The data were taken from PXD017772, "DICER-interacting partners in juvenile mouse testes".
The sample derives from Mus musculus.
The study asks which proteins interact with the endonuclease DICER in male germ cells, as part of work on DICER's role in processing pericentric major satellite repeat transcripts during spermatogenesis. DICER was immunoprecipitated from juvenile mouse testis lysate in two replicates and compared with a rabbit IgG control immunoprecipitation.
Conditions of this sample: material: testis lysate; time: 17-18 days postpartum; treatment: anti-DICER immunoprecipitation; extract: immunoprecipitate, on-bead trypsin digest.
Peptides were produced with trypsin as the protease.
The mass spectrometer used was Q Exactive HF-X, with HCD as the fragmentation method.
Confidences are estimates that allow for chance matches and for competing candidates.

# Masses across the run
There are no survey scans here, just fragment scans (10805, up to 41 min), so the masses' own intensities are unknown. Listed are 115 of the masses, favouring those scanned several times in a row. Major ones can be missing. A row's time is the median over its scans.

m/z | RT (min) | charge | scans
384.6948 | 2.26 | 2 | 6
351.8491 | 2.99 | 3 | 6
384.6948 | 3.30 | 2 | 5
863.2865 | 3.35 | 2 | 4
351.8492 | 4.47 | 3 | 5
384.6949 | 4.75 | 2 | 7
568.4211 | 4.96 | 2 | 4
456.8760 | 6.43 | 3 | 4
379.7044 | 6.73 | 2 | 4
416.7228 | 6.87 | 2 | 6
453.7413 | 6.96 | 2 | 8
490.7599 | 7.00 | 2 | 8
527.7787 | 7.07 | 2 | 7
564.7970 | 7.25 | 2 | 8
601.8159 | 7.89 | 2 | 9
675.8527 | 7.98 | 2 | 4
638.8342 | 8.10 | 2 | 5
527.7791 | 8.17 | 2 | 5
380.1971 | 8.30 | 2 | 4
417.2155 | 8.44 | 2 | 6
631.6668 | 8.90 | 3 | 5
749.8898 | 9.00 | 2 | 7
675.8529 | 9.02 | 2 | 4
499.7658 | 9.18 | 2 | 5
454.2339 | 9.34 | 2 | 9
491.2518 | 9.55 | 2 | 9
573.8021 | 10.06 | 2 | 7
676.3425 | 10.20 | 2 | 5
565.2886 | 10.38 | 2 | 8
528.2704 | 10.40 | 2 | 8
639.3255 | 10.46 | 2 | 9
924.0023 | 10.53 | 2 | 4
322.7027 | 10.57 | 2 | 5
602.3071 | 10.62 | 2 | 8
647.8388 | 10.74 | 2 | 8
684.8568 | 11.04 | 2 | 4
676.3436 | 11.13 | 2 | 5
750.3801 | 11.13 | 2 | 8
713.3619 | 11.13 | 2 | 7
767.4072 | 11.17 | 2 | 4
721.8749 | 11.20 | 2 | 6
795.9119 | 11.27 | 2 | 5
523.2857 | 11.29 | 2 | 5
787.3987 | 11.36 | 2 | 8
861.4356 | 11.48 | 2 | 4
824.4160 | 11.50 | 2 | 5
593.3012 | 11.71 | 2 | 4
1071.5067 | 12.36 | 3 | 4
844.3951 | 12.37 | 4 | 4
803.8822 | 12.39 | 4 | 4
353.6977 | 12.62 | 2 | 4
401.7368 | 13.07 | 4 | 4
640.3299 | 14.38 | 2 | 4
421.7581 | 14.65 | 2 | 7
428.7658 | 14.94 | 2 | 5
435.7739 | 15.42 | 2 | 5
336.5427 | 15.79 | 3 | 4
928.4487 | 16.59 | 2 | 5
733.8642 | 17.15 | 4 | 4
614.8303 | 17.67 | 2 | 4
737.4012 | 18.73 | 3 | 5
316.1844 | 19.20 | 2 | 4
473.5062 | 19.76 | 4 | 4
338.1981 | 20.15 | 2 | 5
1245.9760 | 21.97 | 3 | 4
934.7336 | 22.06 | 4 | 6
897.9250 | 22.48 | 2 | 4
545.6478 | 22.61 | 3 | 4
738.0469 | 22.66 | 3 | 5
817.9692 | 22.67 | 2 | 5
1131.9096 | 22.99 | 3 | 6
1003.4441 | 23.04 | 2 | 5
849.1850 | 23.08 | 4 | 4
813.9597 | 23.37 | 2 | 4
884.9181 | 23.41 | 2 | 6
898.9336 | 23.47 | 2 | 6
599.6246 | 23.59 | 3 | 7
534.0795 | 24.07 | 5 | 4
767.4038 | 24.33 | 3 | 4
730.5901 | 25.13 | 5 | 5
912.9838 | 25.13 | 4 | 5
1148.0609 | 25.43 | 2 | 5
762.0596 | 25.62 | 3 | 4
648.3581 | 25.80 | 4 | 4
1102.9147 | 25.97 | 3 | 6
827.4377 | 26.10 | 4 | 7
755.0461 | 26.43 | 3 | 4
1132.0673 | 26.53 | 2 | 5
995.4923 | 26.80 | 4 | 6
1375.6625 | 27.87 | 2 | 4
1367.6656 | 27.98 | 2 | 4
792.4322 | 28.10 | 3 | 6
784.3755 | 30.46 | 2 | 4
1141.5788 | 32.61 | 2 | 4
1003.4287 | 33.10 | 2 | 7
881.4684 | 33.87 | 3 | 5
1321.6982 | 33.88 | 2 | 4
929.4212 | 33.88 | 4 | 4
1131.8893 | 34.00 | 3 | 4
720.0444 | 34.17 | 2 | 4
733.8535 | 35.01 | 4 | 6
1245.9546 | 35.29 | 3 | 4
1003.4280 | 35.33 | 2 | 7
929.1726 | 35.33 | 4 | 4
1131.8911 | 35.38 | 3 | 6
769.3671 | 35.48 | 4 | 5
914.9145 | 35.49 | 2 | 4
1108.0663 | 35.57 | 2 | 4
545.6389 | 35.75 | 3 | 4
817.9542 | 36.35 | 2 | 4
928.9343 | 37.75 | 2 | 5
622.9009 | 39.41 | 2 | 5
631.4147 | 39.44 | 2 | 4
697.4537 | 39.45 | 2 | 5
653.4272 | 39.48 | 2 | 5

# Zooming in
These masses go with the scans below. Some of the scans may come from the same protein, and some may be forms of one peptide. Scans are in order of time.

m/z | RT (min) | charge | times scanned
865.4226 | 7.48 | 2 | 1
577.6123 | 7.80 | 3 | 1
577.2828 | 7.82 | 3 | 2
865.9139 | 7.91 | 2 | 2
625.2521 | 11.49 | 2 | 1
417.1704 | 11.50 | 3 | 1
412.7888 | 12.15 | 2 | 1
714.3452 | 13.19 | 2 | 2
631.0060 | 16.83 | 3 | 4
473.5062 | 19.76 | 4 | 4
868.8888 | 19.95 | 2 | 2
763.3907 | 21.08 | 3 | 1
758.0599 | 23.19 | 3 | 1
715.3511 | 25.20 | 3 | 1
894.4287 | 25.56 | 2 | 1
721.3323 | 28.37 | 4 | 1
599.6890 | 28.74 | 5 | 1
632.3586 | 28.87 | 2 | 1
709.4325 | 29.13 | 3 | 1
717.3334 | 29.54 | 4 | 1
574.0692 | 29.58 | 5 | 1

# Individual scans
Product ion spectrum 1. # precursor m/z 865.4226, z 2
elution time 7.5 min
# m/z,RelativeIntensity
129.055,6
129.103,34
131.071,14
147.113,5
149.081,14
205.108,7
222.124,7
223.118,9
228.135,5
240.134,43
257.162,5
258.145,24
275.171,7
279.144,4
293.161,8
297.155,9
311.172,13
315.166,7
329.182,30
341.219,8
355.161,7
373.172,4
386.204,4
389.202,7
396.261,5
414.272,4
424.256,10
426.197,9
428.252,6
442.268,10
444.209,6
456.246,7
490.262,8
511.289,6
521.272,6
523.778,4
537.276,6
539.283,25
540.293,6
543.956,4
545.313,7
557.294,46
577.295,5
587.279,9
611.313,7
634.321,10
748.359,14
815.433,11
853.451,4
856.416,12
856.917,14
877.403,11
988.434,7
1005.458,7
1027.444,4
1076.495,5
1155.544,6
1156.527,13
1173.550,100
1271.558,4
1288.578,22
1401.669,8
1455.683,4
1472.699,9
What each peak is: y1 (147.113) | y2 (275.171) | y4 (490.262) | y5 (577.295) | y6 (634.321) | y7 (748.359) | y8 (877.403) | y9 (1005.458) | y10 (1076.495) | y11 (1173.550) | y11++ (587.279) | y12 (1288.578) | y13 (1401.669) | y14 (1472.699) | b2 (258.145) | b3 (329.182) | b4 (442.268) | b5 (557.294) | b8 (853.451) | b14 (1455.683) | y1-H2O (129.103) | y2-H2O (257.162) | y3-NH3 (386.204) | y9-NH3 (988.434) | y11-H2O (1155.544) | y11-NH3 (1156.527) | y12-NH3 (1271.558) | b2-H2O (240.134) | b3-H2O (311.172) | b4-H2O (424.256) | b5-H2O (539.283) | a4 (414.272) | parent-H2O++ (856.416) | parent-NH3++ (856.917) | internal PAQ (297.155) | internal PAQE (426.197) | internal KALD (428.252)
Candidate sequences:
#1 EKALDPAQENGSSQQK	0.99

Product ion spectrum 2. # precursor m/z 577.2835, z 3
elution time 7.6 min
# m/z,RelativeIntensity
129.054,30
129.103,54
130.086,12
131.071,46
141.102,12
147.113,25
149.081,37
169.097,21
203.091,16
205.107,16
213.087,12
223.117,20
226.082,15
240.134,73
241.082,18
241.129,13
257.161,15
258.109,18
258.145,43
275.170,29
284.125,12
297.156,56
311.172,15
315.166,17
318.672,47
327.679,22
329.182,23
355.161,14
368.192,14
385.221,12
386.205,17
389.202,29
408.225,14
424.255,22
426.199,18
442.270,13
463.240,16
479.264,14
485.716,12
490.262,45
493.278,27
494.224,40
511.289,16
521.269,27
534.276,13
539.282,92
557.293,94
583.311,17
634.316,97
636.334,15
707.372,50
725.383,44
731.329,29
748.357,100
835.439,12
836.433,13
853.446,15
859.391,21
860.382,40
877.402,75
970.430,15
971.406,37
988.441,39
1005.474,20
The same neutral mass as scan 1, at another charge and at about the same time. Recurring here: scan 1's b5, b8, y1, y2, y4, y6, y7 and y8.
What each peak is: y1 (147.113) | y2 (275.170) | y4 (490.262) | y6 (634.316) | y7 (748.357) | y8 (877.402) | b2 (258.145) | b3 (329.182) | b4 (442.270) | b5 (557.293) | b6++ (327.679) | b7 (725.383) | b8 (853.446) | y1-H2O (129.103) | y1-NH3 (130.086) | y2-H2O (257.161) | y3-H2O (385.221) | y3-NH3 (386.205) | y7-NH3 (731.329) | y8-H2O (859.391) | y8-NH3 (860.382) | y9-NH3 (988.441) | y9-H2O++ (494.224) | b2-H2O (240.134) | b3-H2O (311.172) | b4-H2O (424.255) | b5-H2O (539.282) | b6-H2O (636.334) | b6-H2O++ (318.672) | b7-H2O (707.372) | b8-H2O (835.439) | internal PA-CO (141.102) | internal PA (169.097) | internal DP (213.087) | internal QE (258.109) | internal DPA (284.125) | internal PAQ (297.156) | internal PAQE (426.199)
Candidate sequences:
#1 EKALDPAQENGSSQQK	0.99

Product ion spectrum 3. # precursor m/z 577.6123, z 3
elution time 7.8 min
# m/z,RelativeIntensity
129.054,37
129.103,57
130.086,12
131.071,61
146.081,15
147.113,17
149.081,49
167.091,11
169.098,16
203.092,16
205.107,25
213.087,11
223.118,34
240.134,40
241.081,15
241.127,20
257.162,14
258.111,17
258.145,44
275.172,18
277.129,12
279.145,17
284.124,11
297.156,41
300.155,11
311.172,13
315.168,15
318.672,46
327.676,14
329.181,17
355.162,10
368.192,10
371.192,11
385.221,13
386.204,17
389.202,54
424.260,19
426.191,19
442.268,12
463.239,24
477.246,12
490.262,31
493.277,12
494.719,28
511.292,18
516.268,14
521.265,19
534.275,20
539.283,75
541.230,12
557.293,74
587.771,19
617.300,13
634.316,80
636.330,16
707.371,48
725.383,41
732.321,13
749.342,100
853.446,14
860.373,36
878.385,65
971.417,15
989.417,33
Relative to scan 1, this peptide measures about 0.98 Da heavier. Shared peaks include that scan's b3, b4, b5, b8, y1, y2, y4 and y6. Shifted by that mass, divided by the ion's charge: scan 1's y7 to 749.342, y8 to 878.385, y11++ to 587.771.
What each peak is: y1 (147.113) | y2 (275.172) | y4 (490.262) | y6 (634.316) | y7 (749.342) | y8 (878.385) | y11++ (587.771) | b2 (258.145) | b3 (329.181) | b4 (442.268) | b5 (557.293) | b6++ (327.676) | b7 (725.383) | b8 (853.446) | y1-H2O (129.103) | y1-NH3 (130.086) | y2-H2O (257.162) | y3-H2O (385.221) | y3-NH3 (386.204) | y7-NH3 (732.321) | y8-H2O (860.373) | y9-NH3 (989.417) | y9-H2O++ (494.719) | b2-H2O (240.134) | b3-H2O (311.172) | b4-H2O (424.260) | b5-H2O (539.283) | b6-H2O (636.330) | b6-H2O++ (318.672) | b7-H2O (707.371) | internal PA (169.098) | internal DP (213.087) | internal DPA (284.124) | internal PAQ (297.156) | internal ALD (300.155)
Candidate sequences:
#1 EKALDPAQEN[+0.9840]GSSQQK	0.99

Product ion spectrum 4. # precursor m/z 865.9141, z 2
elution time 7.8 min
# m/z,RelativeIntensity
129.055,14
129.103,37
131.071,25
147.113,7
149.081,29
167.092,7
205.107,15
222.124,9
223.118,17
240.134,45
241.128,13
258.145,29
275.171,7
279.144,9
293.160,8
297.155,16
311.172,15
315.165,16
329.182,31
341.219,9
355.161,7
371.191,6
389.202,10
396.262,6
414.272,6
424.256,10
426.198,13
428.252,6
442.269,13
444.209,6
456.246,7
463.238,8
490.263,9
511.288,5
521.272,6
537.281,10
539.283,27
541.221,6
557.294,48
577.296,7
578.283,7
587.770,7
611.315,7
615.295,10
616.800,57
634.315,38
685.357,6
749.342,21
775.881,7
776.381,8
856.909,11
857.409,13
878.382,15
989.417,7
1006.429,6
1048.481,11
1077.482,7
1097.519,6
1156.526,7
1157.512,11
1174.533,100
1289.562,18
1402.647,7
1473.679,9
Same neutral mass as scan 3, in a different charge state and at about the same time. Recurring here: that scan's b5, y1, y2, y4, y6, y7, y8 and y11++.
What each peak is: y1 (147.113) | y2 (275.171) | y4 (490.263) | y5 (577.296) | y6 (634.315) | y7 (749.342) | y8 (878.382) | y10 (1077.482) | y11 (1174.533) | y11++ (587.770) | y12 (1289.562) | y13 (1402.647) | y14 (1473.679) | b2 (258.145) | b3 (329.182) | b4 (442.269) | b5 (557.294) | b10 (1097.519) | y1-H2O (129.103) | y9-NH3 (989.417) | y11-H2O (1156.526) | y11-NH3 (1157.512) | b2-H2O (240.134) | b3-H2O (311.172) | b4-H2O (424.256) | b5-H2O (539.283) | a4 (414.272) | parent-H2O++ (856.909) | parent-NH3++ (857.409) | internal PAQ (297.155) | internal PAQE (426.198) | internal KALD (428.252)
Candidate sequences:
#1 EKALDPAQEN[+0.9840]GSSQQK	0.99

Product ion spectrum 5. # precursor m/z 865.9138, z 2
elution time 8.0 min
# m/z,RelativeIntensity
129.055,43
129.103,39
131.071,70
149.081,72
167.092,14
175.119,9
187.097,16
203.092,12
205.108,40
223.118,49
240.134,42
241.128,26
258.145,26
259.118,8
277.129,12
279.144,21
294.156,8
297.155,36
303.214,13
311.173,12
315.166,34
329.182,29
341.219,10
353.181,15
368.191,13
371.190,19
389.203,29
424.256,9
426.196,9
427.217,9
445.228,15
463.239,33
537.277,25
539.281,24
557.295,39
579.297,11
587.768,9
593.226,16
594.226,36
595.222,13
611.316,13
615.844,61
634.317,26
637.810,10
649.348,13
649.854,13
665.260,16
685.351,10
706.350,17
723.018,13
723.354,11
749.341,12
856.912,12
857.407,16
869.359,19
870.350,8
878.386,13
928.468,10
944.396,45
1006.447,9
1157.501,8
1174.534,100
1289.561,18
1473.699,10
Same precursor as scan 4 and at about the same time. Recurring here: that scan's b5, y6, y7, y8, y11, y11++, y12 and y14.
What each peak is: y6 (634.317) | y7 (749.341) | y8 (878.386) | y9 (1006.447) | y11 (1174.534) | y11++ (587.768) | y12 (1289.561) | y14 (1473.699) | b2 (258.145) | b3 (329.182) | b5 (557.295) | y1-H2O (129.103) | y11-NH3 (1157.501) | b2-H2O (240.134) | b3-H2O (311.173) | b4-H2O (424.256) | b5-H2O (539.281) | parent-H2O++ (856.912) | parent-NH3++ (857.407) | internal PAQ (297.155) | internal PAQE (426.196)
Candidate sequences:
#1 EKALDPAQEN[+0.9840]GSSQQK	0.98

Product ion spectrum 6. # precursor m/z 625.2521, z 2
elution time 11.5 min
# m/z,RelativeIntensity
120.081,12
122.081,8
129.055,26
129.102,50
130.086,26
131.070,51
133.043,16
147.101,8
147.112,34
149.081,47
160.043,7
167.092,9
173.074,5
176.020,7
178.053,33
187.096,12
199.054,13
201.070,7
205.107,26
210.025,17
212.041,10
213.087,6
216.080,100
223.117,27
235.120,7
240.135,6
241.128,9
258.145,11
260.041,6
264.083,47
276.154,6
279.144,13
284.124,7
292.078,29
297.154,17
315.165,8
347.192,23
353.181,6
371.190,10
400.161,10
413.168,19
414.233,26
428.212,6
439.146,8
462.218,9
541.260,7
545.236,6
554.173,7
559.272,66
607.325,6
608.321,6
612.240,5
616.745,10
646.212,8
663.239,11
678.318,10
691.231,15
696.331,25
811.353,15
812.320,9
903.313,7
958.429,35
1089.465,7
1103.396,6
What each peak is: y1 (147.112) | y2 (276.154) | y3 (347.192) | y4 (462.218) | y5 (559.272) | y6 (696.331) | y7 (811.353) | y8 (958.429) | y9 (1089.465) | y9++ (545.236) | b2 (292.078) | b3 (439.146) | b4 (554.173) | b5 (691.231) | b7 (903.313) | b9 (1103.396) | y1-H2O (129.102) | y1-NH3 (130.086) | y2-H2O (258.145) | y5-H2O (541.260) | y6-H2O (678.318) | a1 (133.043) | a2 (264.083) | a5 (663.239) | internal PDA (284.124) | internal FDH (400.161) | internal PDAE (413.168) | Imm-F (120.081)
Candidate sequences:
#1 C[+57.0215]MFDHPDAEK	0.99

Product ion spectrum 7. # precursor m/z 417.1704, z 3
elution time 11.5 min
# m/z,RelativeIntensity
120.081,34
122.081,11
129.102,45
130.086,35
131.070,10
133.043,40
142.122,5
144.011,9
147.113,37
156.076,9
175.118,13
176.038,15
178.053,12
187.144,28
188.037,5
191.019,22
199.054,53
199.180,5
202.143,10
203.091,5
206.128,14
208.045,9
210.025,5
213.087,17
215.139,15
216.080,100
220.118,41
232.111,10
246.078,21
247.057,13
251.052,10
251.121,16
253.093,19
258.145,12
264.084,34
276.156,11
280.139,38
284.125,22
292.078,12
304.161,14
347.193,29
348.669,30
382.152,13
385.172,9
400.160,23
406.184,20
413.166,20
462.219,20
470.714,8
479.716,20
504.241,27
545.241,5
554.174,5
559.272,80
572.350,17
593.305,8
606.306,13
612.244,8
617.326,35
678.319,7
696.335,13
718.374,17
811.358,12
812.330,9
The same neutral mass as scan 6, in a different charge state and at about the same time. The peaks in common include scan 6's y1, y2, y3, y4, y5, y6, y7 and y9++.
What each peak is: y1 (147.113) | y2 (276.156) | y3 (347.193) | y4 (462.219) | y5 (559.272) | y5++ (280.139) | y6 (696.335) | y6++ (348.669) | y7 (811.358) | y7++ (406.184) | y8++ (479.716) | y9++ (545.241) | b2 (292.078) | b4 (554.174) | y1-H2O (129.102) | y1-NH3 (130.086) | y2-H2O (258.145) | y6-H2O (678.319) | y8-H2O++ (470.714) | a1 (133.043) | a2 (264.084) | internal PDA (284.125) | internal FDH (400.160) | internal PDAE (413.166) | Imm-F (120.081)
Candidate sequences:
#1 C[+57.0215]MFDHPDAEK	0.99

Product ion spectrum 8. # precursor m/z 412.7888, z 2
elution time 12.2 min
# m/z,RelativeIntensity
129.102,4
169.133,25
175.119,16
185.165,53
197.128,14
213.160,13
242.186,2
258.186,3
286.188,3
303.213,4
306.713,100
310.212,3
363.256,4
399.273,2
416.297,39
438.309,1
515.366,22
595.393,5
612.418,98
What each peak is: y1 (175.119) | y2 (303.213) | y3 (416.297) | y4 (515.366) | y4++ (258.186) | y5 (612.418) | y5++ (306.713) | y6++ (363.256) | b2 (213.160) | b3 (310.212) | y2-NH3 (286.188) | y3-NH3 (399.273) | y5-NH3 (595.393) | a2 (185.165) | internal PV-CO (169.133) | internal PV (197.128) | internal IK (242.186) | internal PVIK (438.309)
Candidate sequences:
#1 VLPVIKR	0.99

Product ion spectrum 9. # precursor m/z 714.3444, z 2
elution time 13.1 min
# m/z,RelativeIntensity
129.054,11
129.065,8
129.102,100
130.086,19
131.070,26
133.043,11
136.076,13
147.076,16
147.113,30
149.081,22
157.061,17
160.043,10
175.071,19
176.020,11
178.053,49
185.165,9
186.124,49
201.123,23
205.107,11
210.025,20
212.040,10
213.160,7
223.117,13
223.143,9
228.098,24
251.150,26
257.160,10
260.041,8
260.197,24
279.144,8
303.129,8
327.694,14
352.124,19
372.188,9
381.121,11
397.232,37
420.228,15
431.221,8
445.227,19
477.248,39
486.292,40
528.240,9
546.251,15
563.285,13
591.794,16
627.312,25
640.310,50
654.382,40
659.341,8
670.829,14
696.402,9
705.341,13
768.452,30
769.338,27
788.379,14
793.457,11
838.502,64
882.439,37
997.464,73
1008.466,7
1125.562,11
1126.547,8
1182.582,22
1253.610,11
What each peak is: y1 (147.113) | y2 (260.197) | y3 (420.228) | y4 (477.248) | y5 (640.310) | y7 (882.439) | y8 (997.464) | y9 (1125.562) | y9++ (563.285) | y10 (1182.582) | y10++ (591.794) | y11 (1253.610) | y11++ (627.312) | y12++ (670.829) | b2 (175.071) | b4 (303.129) | b5 (431.221) | b6 (546.251) | b7 (659.341) | b8 (788.379) | b10 (1008.466) | y1-H2O (129.102) | y1-NH3 (130.086) | b2-H2O (157.061) | b3-H2O (228.098) | b6-H2O (528.240) | a2 (147.076) | parent-H2O++ (705.341) | internal AG (129.065) | internal GK (186.124) | internal AGK (257.160) | internal AGKD (372.188) | internal YGC[+57.0215] (381.121) | Imm-C(cam) (133.043) | Imm-Y (136.076)
Candidate sequences:
#1 SSAGKDLEYGC[+57.0215]LK	0.99

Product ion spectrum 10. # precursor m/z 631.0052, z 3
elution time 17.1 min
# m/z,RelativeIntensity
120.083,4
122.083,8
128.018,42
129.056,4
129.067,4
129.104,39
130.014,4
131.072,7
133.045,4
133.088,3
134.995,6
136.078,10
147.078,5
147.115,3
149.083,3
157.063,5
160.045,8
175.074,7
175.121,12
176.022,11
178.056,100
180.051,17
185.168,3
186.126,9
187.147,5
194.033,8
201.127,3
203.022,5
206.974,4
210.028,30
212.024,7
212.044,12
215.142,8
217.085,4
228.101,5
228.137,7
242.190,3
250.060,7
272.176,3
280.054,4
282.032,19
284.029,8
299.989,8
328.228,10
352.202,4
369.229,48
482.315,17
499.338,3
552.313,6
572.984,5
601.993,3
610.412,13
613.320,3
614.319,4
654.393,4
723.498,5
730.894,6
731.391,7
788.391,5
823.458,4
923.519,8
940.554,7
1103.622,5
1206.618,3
Compared with scan 9, this peptide measures about 463.32 Da heavier. Recurring here: that scan's b2 and b8. Moved by the same mass, divided by the ion's charge: that scan's y4 to 940.554 (y8 here), y5 to 1103.622 (y9 here), y10++ to 823.458 (y14++ here).
What each peak is: y1 (175.121) | y2 (272.176) | y3 (369.229) | y4 (482.315) | y5 (610.412) | y6 (723.498) | y8 (940.554) | y9 (1103.622) | y9++ (552.313) | y12++ (730.894) | y14++ (823.458) | y15+++ (572.984) | y16+++ (601.993) | b2 (175.074) | b8 (788.391) | y3-NH3 (352.202) | y8-NH3 (923.519) | b2-H2O (157.063) | b3-H2O (228.101) | a2 (147.078) | Imm-C(cam) (133.045) | Imm-Y (136.078) | y12++ M+1 (731.391)
Candidate sequences:
#1 SSAGKDLEYGC[+57.0215]LKIPPR	0.90

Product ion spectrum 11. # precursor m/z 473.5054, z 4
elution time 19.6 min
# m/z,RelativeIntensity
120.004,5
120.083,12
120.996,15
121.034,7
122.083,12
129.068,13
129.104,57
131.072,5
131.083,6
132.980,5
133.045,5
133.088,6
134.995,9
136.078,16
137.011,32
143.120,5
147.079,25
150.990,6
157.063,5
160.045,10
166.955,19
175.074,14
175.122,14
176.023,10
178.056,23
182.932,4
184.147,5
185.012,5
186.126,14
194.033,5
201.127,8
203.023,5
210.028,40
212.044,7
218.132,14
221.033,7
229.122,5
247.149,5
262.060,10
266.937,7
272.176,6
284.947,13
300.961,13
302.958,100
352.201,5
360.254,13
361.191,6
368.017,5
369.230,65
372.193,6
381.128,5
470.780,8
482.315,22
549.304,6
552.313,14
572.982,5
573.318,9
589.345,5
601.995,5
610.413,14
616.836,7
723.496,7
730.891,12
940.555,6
Same neutral mass as scan 10, in a different charge state, but 3 min later. Shared peaks include scan 10's y4, y5, y6, y8, y9++, y12++, y15+++ and y16+++.
What each peak is: y1 (175.122) | y2 (272.176) | y3 (369.230) | y4 (482.315) | y5 (610.413) | y6 (723.496) | y8 (940.555) | y8++ (470.780) | y9++ (552.313) | y10++ (616.836) | y12++ (730.891) | y14+++ (549.304) | y15+++ (572.982) | y16+++ (601.995) | b2 (175.074) | y3-NH3 (352.201) | b2-H2O (157.063) | a2 (147.079) | internal AGKD (372.193) | internal YGC[+57.0215] (381.128) | Imm-C(cam) (133.045) | Imm-Y (136.078) | y15+++ M+1 (573.318)
Candidate sequences:
#1 SSAGKDLEYGC[+57.0215]LKIPPR	0.90

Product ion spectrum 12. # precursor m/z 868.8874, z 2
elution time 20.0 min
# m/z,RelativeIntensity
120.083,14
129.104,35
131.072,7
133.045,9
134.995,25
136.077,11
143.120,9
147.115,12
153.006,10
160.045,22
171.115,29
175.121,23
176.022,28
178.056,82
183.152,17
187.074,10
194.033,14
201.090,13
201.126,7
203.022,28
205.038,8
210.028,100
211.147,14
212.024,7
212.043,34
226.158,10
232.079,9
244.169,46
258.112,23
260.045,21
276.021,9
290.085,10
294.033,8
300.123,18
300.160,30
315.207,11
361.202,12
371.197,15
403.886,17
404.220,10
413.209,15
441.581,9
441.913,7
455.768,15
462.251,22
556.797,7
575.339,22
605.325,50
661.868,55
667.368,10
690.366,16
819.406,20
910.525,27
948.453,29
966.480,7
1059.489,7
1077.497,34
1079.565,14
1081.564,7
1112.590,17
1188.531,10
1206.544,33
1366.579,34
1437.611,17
What each peak is: y1 (175.121) | y2 (361.202) | y3 (462.251) | y4 (575.339) | y5 (690.366) | y6 (819.406) | y7 (948.453) | y8 (1077.497) | y9 (1206.544) | y10 (1366.579) | y11 (1437.611) | b2 (171.115) | b3 (300.160) | b4 (371.197) | y8-H2O (1059.489) | y9-H2O (1188.531) | a2 (143.120) | internal GEA (258.112) | Imm-C(cam) (133.045)
Candidate sequences:
#1 LGEAC[+57.0215]EEEEDLTWR	0.90

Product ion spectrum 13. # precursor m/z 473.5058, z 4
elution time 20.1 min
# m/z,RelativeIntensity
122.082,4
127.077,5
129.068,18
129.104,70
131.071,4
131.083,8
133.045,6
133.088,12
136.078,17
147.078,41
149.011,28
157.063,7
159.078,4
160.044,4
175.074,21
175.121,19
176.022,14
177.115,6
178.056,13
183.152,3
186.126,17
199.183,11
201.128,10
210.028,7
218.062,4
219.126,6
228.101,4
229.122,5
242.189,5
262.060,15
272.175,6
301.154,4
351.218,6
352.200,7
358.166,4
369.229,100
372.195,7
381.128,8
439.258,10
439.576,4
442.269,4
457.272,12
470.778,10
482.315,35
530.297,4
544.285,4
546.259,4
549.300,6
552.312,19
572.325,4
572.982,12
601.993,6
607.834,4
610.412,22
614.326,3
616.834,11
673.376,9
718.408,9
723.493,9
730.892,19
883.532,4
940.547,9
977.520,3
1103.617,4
The same neutral mass as scan 10, in a different charge state, but 3 min later. Shared peaks include that scan's y5, y6, y8, y9, y9++, y12++, y15+++ and y16+++.
What each peak is: y1 (175.121) | y2 (272.175) | y3 (369.229) | y4 (482.315) | y5 (610.412) | y6 (723.493) | y7 (883.532) | y7++ (442.269) | y8 (940.547) | y8++ (470.778) | y9 (1103.617) | y9++ (552.312) | y10++ (616.834) | y11++ (673.376) | y12++ (730.892) | y13+++ (530.297) | y14+++ (549.300) | y15+++ (572.982) | y16+++ (601.993) | b2 (175.074) | b6 (546.259) | y3-H2O (351.218) | y3-NH3 (352.200) | y10-H2O++ (607.834) | b2-H2O (157.063) | b3-H2O (228.101) | a2 (147.078) | internal AG (129.068) | internal SA-CO (131.083) | internal SA (159.078) | internal GK (186.126) | internal DL-CO (201.128) | internal GC[+57.0215] (218.062) | internal DL (229.122) | internal LK (242.189) | internal GKD (301.154) | internal DLE (358.166) | internal AGKD (372.195) | internal YGC[+57.0215] (381.128) | Imm-C(cam) (133.045) | Imm-Y (136.078)
Candidate sequences:
#1 SSAGKDLEYGC[+57.0215]LKIPPR	0.90

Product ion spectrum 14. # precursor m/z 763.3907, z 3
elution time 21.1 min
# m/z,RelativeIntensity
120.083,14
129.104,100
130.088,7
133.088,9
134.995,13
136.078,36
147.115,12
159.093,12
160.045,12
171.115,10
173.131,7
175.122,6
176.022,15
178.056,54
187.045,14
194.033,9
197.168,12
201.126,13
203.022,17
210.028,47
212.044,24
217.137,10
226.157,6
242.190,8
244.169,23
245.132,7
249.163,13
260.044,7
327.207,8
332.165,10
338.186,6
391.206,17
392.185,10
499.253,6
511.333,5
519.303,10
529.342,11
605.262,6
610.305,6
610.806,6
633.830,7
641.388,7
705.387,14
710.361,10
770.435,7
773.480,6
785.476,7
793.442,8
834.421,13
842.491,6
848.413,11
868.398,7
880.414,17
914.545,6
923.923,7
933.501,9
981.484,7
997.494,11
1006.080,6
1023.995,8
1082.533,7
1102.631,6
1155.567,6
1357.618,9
What each peak is: y1 (147.115) | y2 (244.169) | y3 (391.206) | y4 (519.303) | y5 (705.387) | y6 (834.421) | y7 (997.494) | y7++ (499.253) | y9 (1155.567) | y11 (1357.618) | y15++ (880.414) | y16++ (923.923) | y18++ (1023.995) | b2 (242.190) | b5 (529.342) | y1-H2O (129.104) | y1-NH3 (130.088) | y2-H2O (226.157) | y3-CH4SO (327.207) | y5-CH4SO (641.388) | y6-CH4SO (770.435) | y7-CH4SO (933.501) | y15-CH4SO++ (848.413) | b5-H2O (511.333) | b8-H2O (842.491) | internal SPF (332.165) | internal PFSASD (605.262) | Imm-F (120.083) | Imm-Y (136.078) | Imm-W (159.093)
Candidate sequences:
#1 KISLSPFSASDSAYEWKM[+15.9949]PK	0.90

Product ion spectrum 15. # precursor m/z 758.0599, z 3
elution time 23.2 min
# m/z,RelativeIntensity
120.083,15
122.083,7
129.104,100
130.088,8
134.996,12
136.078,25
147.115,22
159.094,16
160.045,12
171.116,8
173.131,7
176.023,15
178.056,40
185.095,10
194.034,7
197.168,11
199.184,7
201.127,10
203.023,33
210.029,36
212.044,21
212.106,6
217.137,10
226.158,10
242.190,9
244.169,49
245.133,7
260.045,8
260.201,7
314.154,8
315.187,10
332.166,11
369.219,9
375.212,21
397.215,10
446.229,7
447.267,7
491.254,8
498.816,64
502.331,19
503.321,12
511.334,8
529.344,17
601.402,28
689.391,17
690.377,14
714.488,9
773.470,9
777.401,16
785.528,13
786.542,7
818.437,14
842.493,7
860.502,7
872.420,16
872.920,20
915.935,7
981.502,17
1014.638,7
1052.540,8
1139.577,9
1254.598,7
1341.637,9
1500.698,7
Against scan 14, this peptide measures about 15.99 Da lighter. The peaks in common include scan 14's b2, b5, y1 and y2. Moved by the same mass, divided by the ion's charge: scan 14's y3 to 375.212, y5 to 689.391, y6 to 818.437, y7 to 981.502, y7++ to 491.254.
What each peak is: y1 (147.115) | y2 (244.169) | y3 (375.212) | y5 (689.391) | y6 (818.437) | y7 (981.502) | y7++ (491.254) | y8 (1052.540) | y9 (1139.577) | y10 (1254.598) | y11 (1341.637) | y15++ (872.420) | y16++ (915.935) | b2 (242.190) | b5 (529.344) | b7 (773.470) | b8 (860.502) | y1-H2O (129.104) | y1-NH3 (130.088) | y2-H2O (226.158) | b5-H2O (511.334) | b8-H2O (842.493) | internal SPF-H2O (314.154) | internal SPF (332.166) | internal WKM (446.229) | Imm-F (120.083) | Imm-Y (136.078) | Imm-W (159.094) | y15++ M+1 (872.920)
Candidate sequences:
#1 KISLSPFSASDSAYEWKMPK	0.90

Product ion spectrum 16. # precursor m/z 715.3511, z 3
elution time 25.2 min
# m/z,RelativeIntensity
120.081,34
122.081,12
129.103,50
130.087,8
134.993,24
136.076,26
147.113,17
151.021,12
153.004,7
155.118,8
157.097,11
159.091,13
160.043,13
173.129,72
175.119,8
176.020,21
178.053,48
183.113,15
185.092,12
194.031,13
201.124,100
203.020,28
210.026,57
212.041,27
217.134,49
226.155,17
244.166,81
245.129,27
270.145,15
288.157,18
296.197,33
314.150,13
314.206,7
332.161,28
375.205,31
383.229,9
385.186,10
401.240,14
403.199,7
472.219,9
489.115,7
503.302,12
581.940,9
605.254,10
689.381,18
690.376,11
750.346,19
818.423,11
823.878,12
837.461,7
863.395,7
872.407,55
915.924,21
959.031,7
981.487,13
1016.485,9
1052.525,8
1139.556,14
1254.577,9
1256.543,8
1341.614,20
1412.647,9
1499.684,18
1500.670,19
Against scan 15, this peptide measures about 128.13 Da lighter. Recurring here: that scan's y6, y7, y8, y9, y10, y11, y15++ and y16++.
What each peak is: y1 (147.113) | y2 (244.166) | y3 (375.205) | y4 (503.302) | y5 (689.381) | y6 (818.423) | y7 (981.487) | y8 (1052.525) | y9 (1139.556) | y10 (1254.577) | y11 (1341.614) | y12 (1412.647) | y13 (1499.684) | y13++ (750.346) | y14++ (823.878) | y15++ (872.407) | y16++ (915.924) | b2 (201.124) | b3 (314.206) | b4 (401.240) | y1-H2O (129.103) | y1-NH3 (130.087) | y2-H2O (226.155) | y15-H2O++ (863.395) | b2-H2O (183.113) | b3-H2O (296.197) | b4-H2O (383.229) | a2 (173.129) | internal SP-CO (157.097) | internal SP (185.092) | internal PF-CO (217.134) | internal PF (245.129) | internal SLS-H2O (270.145) | internal SLS (288.157) | internal SPF-H2O (314.150) | internal SPF (332.161) | internal PFSA (403.199) | internal PFSASD (605.254) | Imm-F (120.081) | Imm-Y (136.076) | Imm-W (159.091)
Candidate sequences:
#1 ISLSPFSASDSAYEWKMPK	0.99

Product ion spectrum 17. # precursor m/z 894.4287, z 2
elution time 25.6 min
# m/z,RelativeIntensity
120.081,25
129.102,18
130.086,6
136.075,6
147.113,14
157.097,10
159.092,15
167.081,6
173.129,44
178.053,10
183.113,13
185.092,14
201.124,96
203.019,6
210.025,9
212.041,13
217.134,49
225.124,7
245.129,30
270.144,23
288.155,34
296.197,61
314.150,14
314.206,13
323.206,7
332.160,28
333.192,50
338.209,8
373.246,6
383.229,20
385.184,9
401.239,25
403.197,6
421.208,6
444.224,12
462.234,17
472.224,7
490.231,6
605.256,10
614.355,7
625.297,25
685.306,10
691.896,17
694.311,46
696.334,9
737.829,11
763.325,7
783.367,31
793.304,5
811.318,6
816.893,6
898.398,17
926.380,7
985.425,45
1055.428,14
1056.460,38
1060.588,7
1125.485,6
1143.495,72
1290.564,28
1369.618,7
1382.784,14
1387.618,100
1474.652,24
Relative to scan 16, the neutral mass is about 356.19 Da lighter. Shared peaks include scan 16's b2, b3, b4 and y1. Shifted by that mass: scan 16's y5 to 333.192 (y2 here), y6 to 462.234 (y3 here), y7 to 625.297 (y4 here), y8 to 696.334 (y5 here), y9 to 783.367 (y6 here).
What each peak is: y1 (147.113) | y2 (333.192) | y3 (462.234) | y4 (625.297) | y5 (696.334) | y6 (783.367) | y7 (898.398) | y8 (985.425) | y9 (1056.460) | y10 (1143.495) | y11 (1290.564) | y12 (1387.618) | y12++ (694.311) | y13 (1474.652) | y13++ (737.829) | b2 (201.124) | b3 (314.206) | b4 (401.239) | y1-H2O (129.102) | y1-NH3 (130.086) | y3-H2O (444.224) | y10-H2O (1125.485) | y12-H2O (1369.618) | y12-H2O++ (685.306) | b2-H2O (183.113) | b3-H2O (296.197) | b4-H2O (383.229) | a2 (173.129) | a4 (373.246) | internal SP-CO (157.097) | internal SP-H2O (167.081) | internal SP (185.092) | internal PF-CO (217.134) | internal PF (245.129) | internal SLS-H2O (270.144) | internal SLS (288.155) | internal SPF-H2O (314.150) | internal SPF (332.160) | internal PFSA (403.197) | internal PFSAS (490.231) | internal PFSASD (605.256) | Imm-F (120.081) | Imm-Y (136.075) | Imm-W (159.092)
Candidate sequences:
#1 ISLSPFSASDSAYEWK	0.99

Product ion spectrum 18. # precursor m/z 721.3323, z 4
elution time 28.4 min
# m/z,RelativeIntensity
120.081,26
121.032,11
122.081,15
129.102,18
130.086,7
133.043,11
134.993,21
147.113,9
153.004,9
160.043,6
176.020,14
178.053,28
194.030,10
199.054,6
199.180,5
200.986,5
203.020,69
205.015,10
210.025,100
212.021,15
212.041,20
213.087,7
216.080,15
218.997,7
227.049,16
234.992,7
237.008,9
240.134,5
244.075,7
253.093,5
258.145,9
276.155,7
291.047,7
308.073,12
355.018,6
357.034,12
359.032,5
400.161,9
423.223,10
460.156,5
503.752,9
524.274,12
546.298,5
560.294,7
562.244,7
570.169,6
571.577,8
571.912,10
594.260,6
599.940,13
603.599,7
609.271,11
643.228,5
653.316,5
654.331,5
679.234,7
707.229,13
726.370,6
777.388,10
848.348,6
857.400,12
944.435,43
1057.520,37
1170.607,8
What each peak is: y1 (147.113) | y2 (276.155) | y3 (423.223) | y4 (524.274) | y5 (653.316) | y7 (857.400) | y8 (944.435) | y9 (1057.520) | y10 (1170.607) | y11++ (654.331) | b2 (308.073) | b4 (570.169) | b5 (707.229) | b7++ (460.156) | b14+++ (571.577) | b15+++ (609.271) | y1-H2O (129.102) | y1-NH3 (130.086) | y2-H2O (258.145) | b2-CH4SO (244.075) | b5-CH4SO (643.228) | b14-NH3++ (848.348) | a1 (133.043) | a5 (679.234) | internal FDH (400.161) | Imm-F (120.081) | b14+++ M+1 (571.912)
Candidate sequences:
#1 C[+57.0215]M[+15.9949]FDHPDAEKTLNHLISGFETFEK	0.99

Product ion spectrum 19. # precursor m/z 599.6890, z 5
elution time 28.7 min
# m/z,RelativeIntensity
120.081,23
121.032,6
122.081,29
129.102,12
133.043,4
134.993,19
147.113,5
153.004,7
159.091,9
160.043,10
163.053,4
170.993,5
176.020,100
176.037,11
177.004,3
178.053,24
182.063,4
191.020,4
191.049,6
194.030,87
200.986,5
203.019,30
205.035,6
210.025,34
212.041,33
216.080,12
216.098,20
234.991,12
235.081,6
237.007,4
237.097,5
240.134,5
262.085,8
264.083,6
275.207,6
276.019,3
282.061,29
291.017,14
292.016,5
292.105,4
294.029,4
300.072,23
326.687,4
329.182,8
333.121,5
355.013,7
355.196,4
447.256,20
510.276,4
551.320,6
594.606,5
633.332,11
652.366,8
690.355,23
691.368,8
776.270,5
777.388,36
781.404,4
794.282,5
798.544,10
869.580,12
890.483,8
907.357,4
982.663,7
What each peak is: y1 (147.113) | y2 (275.207) | y4 (551.320) | y5 (652.366) | y5++ (326.687) | y6 (781.404) | y1-H2O (129.102) | a1 (133.043) | a2 (264.083) | Imm-F (120.081)
Candidate sequences:
#1 C[+57.0215]MFDHPDAEKTLNHLISGFETFEKK	0.60
#2 none of these	0.40

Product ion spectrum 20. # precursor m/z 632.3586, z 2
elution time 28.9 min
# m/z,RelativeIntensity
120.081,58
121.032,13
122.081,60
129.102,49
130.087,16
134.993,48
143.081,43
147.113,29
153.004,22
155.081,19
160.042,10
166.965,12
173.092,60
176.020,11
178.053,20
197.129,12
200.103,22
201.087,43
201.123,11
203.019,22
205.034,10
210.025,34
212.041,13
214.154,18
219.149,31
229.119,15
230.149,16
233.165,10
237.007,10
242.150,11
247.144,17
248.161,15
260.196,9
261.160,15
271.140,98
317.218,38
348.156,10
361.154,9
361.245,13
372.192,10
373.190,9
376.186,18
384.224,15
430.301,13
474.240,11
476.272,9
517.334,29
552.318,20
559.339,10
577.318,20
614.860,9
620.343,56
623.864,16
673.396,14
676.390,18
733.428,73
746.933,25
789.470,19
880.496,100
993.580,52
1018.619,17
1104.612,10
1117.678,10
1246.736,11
What each peak is: y1 (147.113) | y2 (260.196) | y3 (317.218) | y4 (430.301) | y5 (517.334) | y6 (620.343) | y7 (733.428) | y8 (880.496) | y9 (993.580) | b2 (143.081) | b3 (271.140) | b4 (384.224) | y1-H2O (129.102) | y1-NH3 (130.087) | y10-NH3 (1104.612) | y10-H2O++ (552.318) | internal AQ (200.103) | internal SL (201.123) | internal QL-CO (214.154) | internal LF-CO (233.165) | internal QL (242.150) | internal LF (261.160) | internal CSLG (361.154) | Imm-F (120.081)
Candidate sequences:
#1 AAQLFLCSLGLK	0.99

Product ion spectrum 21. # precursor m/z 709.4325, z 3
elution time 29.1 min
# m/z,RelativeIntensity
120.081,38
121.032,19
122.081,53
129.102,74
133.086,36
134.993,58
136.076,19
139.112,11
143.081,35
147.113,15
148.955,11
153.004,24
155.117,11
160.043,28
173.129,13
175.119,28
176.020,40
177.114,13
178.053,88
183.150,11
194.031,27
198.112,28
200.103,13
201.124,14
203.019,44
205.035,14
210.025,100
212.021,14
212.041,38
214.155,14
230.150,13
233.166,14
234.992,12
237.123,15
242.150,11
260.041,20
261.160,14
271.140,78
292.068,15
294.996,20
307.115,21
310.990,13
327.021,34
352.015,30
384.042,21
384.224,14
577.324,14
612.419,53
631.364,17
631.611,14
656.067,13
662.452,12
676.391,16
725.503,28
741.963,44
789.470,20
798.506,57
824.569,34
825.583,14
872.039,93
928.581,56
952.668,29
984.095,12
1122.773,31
Against scan 20, the neutral mass is about 862.57 Da heavier. The peaks in common include that scan's b2, b3 and b4. Shifted by that mass: that scan's y2 to 1122.773 (y10 here).
What each peak is: y1 (175.119) | y5 (612.419) | y6 (725.503) | y7 (824.569) | y8 (952.668) | y10 (1122.773) | y13++ (741.963) | y14++ (798.506) | y15++ (872.039) | y16++ (928.581) | b2 (143.081) | b3 (271.140) | b4 (384.224) | y17-NH3++ (984.095) | Imm-F (120.081)
Candidate sequences:
#1 AAQLFLC[+57.0215]SLGLKVLPVIKR	0.99

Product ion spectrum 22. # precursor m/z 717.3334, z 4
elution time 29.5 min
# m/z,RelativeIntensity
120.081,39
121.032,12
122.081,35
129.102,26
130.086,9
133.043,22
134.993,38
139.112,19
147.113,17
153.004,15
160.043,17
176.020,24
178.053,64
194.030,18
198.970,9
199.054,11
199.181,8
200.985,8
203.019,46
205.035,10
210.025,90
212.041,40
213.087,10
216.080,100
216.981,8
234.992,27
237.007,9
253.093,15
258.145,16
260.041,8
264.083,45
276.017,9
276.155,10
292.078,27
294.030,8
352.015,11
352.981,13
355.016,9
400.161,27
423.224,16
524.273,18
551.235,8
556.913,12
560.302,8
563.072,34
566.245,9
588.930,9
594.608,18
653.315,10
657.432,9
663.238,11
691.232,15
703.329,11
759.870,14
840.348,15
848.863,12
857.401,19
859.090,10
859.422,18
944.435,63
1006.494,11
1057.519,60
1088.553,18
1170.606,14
Against scan 18, the neutral mass is about 16.00 Da lighter. Shared peaks include scan 18's y2, y3, y4, y5, y7, y8, y9 and y10. Shifted by that mass, divided by the ion's charge: that scan's b2 to 292.078, b5 to 691.232, b14+++ to 566.245.
What each peak is: y1 (147.113) | y2 (276.155) | y3 (423.224) | y4 (524.273) | y5 (653.315) | y7 (857.401) | y8 (944.435) | y9 (1057.519) | y10 (1170.606) | y19++ (1088.553) | y22+++ (859.090) | b2 (292.078) | b5 (691.232) | b14++ (848.863) | b14+++ (566.245) | y1-H2O (129.102) | y1-NH3 (130.086) | y2-H2O (258.145) | b14-NH3++ (840.348) | a1 (133.043) | a2 (264.083) | a5 (663.238) | internal FDH (400.161) | Imm-F (120.081) | y22+++ M+1 (859.422)
Candidate sequences:
#1 C[+57.0215]MFDHPDAEKTLNHLISGFETFEK	0.90

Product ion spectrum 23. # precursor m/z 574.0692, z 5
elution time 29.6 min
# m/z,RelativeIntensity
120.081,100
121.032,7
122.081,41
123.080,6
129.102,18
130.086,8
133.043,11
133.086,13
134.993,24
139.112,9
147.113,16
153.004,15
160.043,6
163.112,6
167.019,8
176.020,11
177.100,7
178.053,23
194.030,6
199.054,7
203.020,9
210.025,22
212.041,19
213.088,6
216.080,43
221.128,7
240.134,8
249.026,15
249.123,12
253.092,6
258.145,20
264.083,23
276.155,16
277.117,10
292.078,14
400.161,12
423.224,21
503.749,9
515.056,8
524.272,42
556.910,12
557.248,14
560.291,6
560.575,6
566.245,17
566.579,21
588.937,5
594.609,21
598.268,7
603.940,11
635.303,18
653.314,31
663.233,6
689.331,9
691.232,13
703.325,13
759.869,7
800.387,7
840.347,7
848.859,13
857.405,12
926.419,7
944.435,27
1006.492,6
Same neutral mass as scan 22, in a different charge state and at about the same time. The peaks in common include scan 22's b14+++, y1, y2, y3, y4, y5, y7 and y8.
What each peak is: y1 (147.113) | y2 (276.155) | y3 (423.224) | y4 (524.272) | y5 (653.314) | y6 (800.387) | y7 (857.405) | y8 (944.435) | b2 (292.078) | b5 (691.232) | b14++ (848.859) | b14+++ (566.245) | b15+++ (603.940) | y1-H2O (129.102) | y1-NH3 (130.086) | y2-H2O (258.145) | y5-H2O (635.303) | y8-H2O (926.419) | b14-NH3++ (840.347) | a1 (133.043) | a2 (264.083) | a5 (663.233) | internal PD (213.088) | internal TF-CO (221.128) | internal TF (249.123) | internal DH (253.092) | internal FE (277.117) | internal FDH (400.161) | Imm-F (120.081) | b14+++ M+1 (566.579)
Candidate sequences:
#1 C[+57.0215]MFDHPDAEKTLNHLISGFETFEK	0.99

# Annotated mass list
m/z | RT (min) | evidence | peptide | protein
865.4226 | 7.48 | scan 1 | EKALDPAQENGSSQQK | Dicer1
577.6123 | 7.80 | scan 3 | EKALDPAQEN[+0.9840]GSSQQK | Dicer1
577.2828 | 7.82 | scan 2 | EKALDPAQENGSSQQK | Dicer1
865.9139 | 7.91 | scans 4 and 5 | EKALDPAQEN[+0.9840]GSSQQK | Dicer1
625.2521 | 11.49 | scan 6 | C[+57.0215]MFDHPDAEK | Dicer1
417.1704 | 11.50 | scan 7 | C[+57.0215]MFDHPDAEK | Dicer1
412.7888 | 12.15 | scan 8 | VLPVIKR | Dicer1
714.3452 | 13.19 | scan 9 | SSAGKDLEYGC[+57.0215]LK | Dicer1
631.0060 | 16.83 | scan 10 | SSAGKDLEYGC[+57.0215]LKIPPR | Dicer1
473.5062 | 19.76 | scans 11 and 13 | SSAGKDLEYGC[+57.0215]LKIPPR | Dicer1
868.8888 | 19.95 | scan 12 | LGEAC[+57.0215]EEEEDLTWR | Dicer1
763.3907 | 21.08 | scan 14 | KISLSPFSASDSAYEWKM[+15.9949]PK | Dicer1
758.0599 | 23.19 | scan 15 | KISLSPFSASDSAYEWKMPK | Dicer1
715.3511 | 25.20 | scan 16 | ISLSPFSASDSAYEWKMPK | Dicer1
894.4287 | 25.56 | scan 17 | ISLSPFSASDSAYEWK | Dicer1
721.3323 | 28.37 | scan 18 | C[+57.0215]M[+15.9949]FDHPDAEKTLNHLISGFETFEK | Dicer1
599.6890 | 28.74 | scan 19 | C[+57.0215]MFDHPDAEKTLNHLISGFETFEKK (uncertain) | Dicer1, if the peptide is right
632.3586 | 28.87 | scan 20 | AAQLFLCSLGLK | Dicer1
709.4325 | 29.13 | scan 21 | AAQLFLC[+57.0215]SLGLKVLPVIKR | Dicer1
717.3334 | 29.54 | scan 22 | C[+57.0215]MFDHPDAEKTLNHLISGFETFEK | Dicer1
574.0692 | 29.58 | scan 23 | C[+57.0215]MFDHPDAEKTLNHLISGFETFEK | Dicer1

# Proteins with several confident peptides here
- Scans 1, 2, 3, 4, 5, 6, 7, 8, 9, 10, 11, 12, 13, 14, 15, 16, 17, 18, 20, 21, 22 and 23: 12 peptides of Endoribonuclease Dicer (Dicer1, Q8R418). These scans cover residues 1413-1426, 1462-1481, 1574-1592, 1596-1611 and 1625-1665 of its 1916 residues. Scan 19 may belong here too.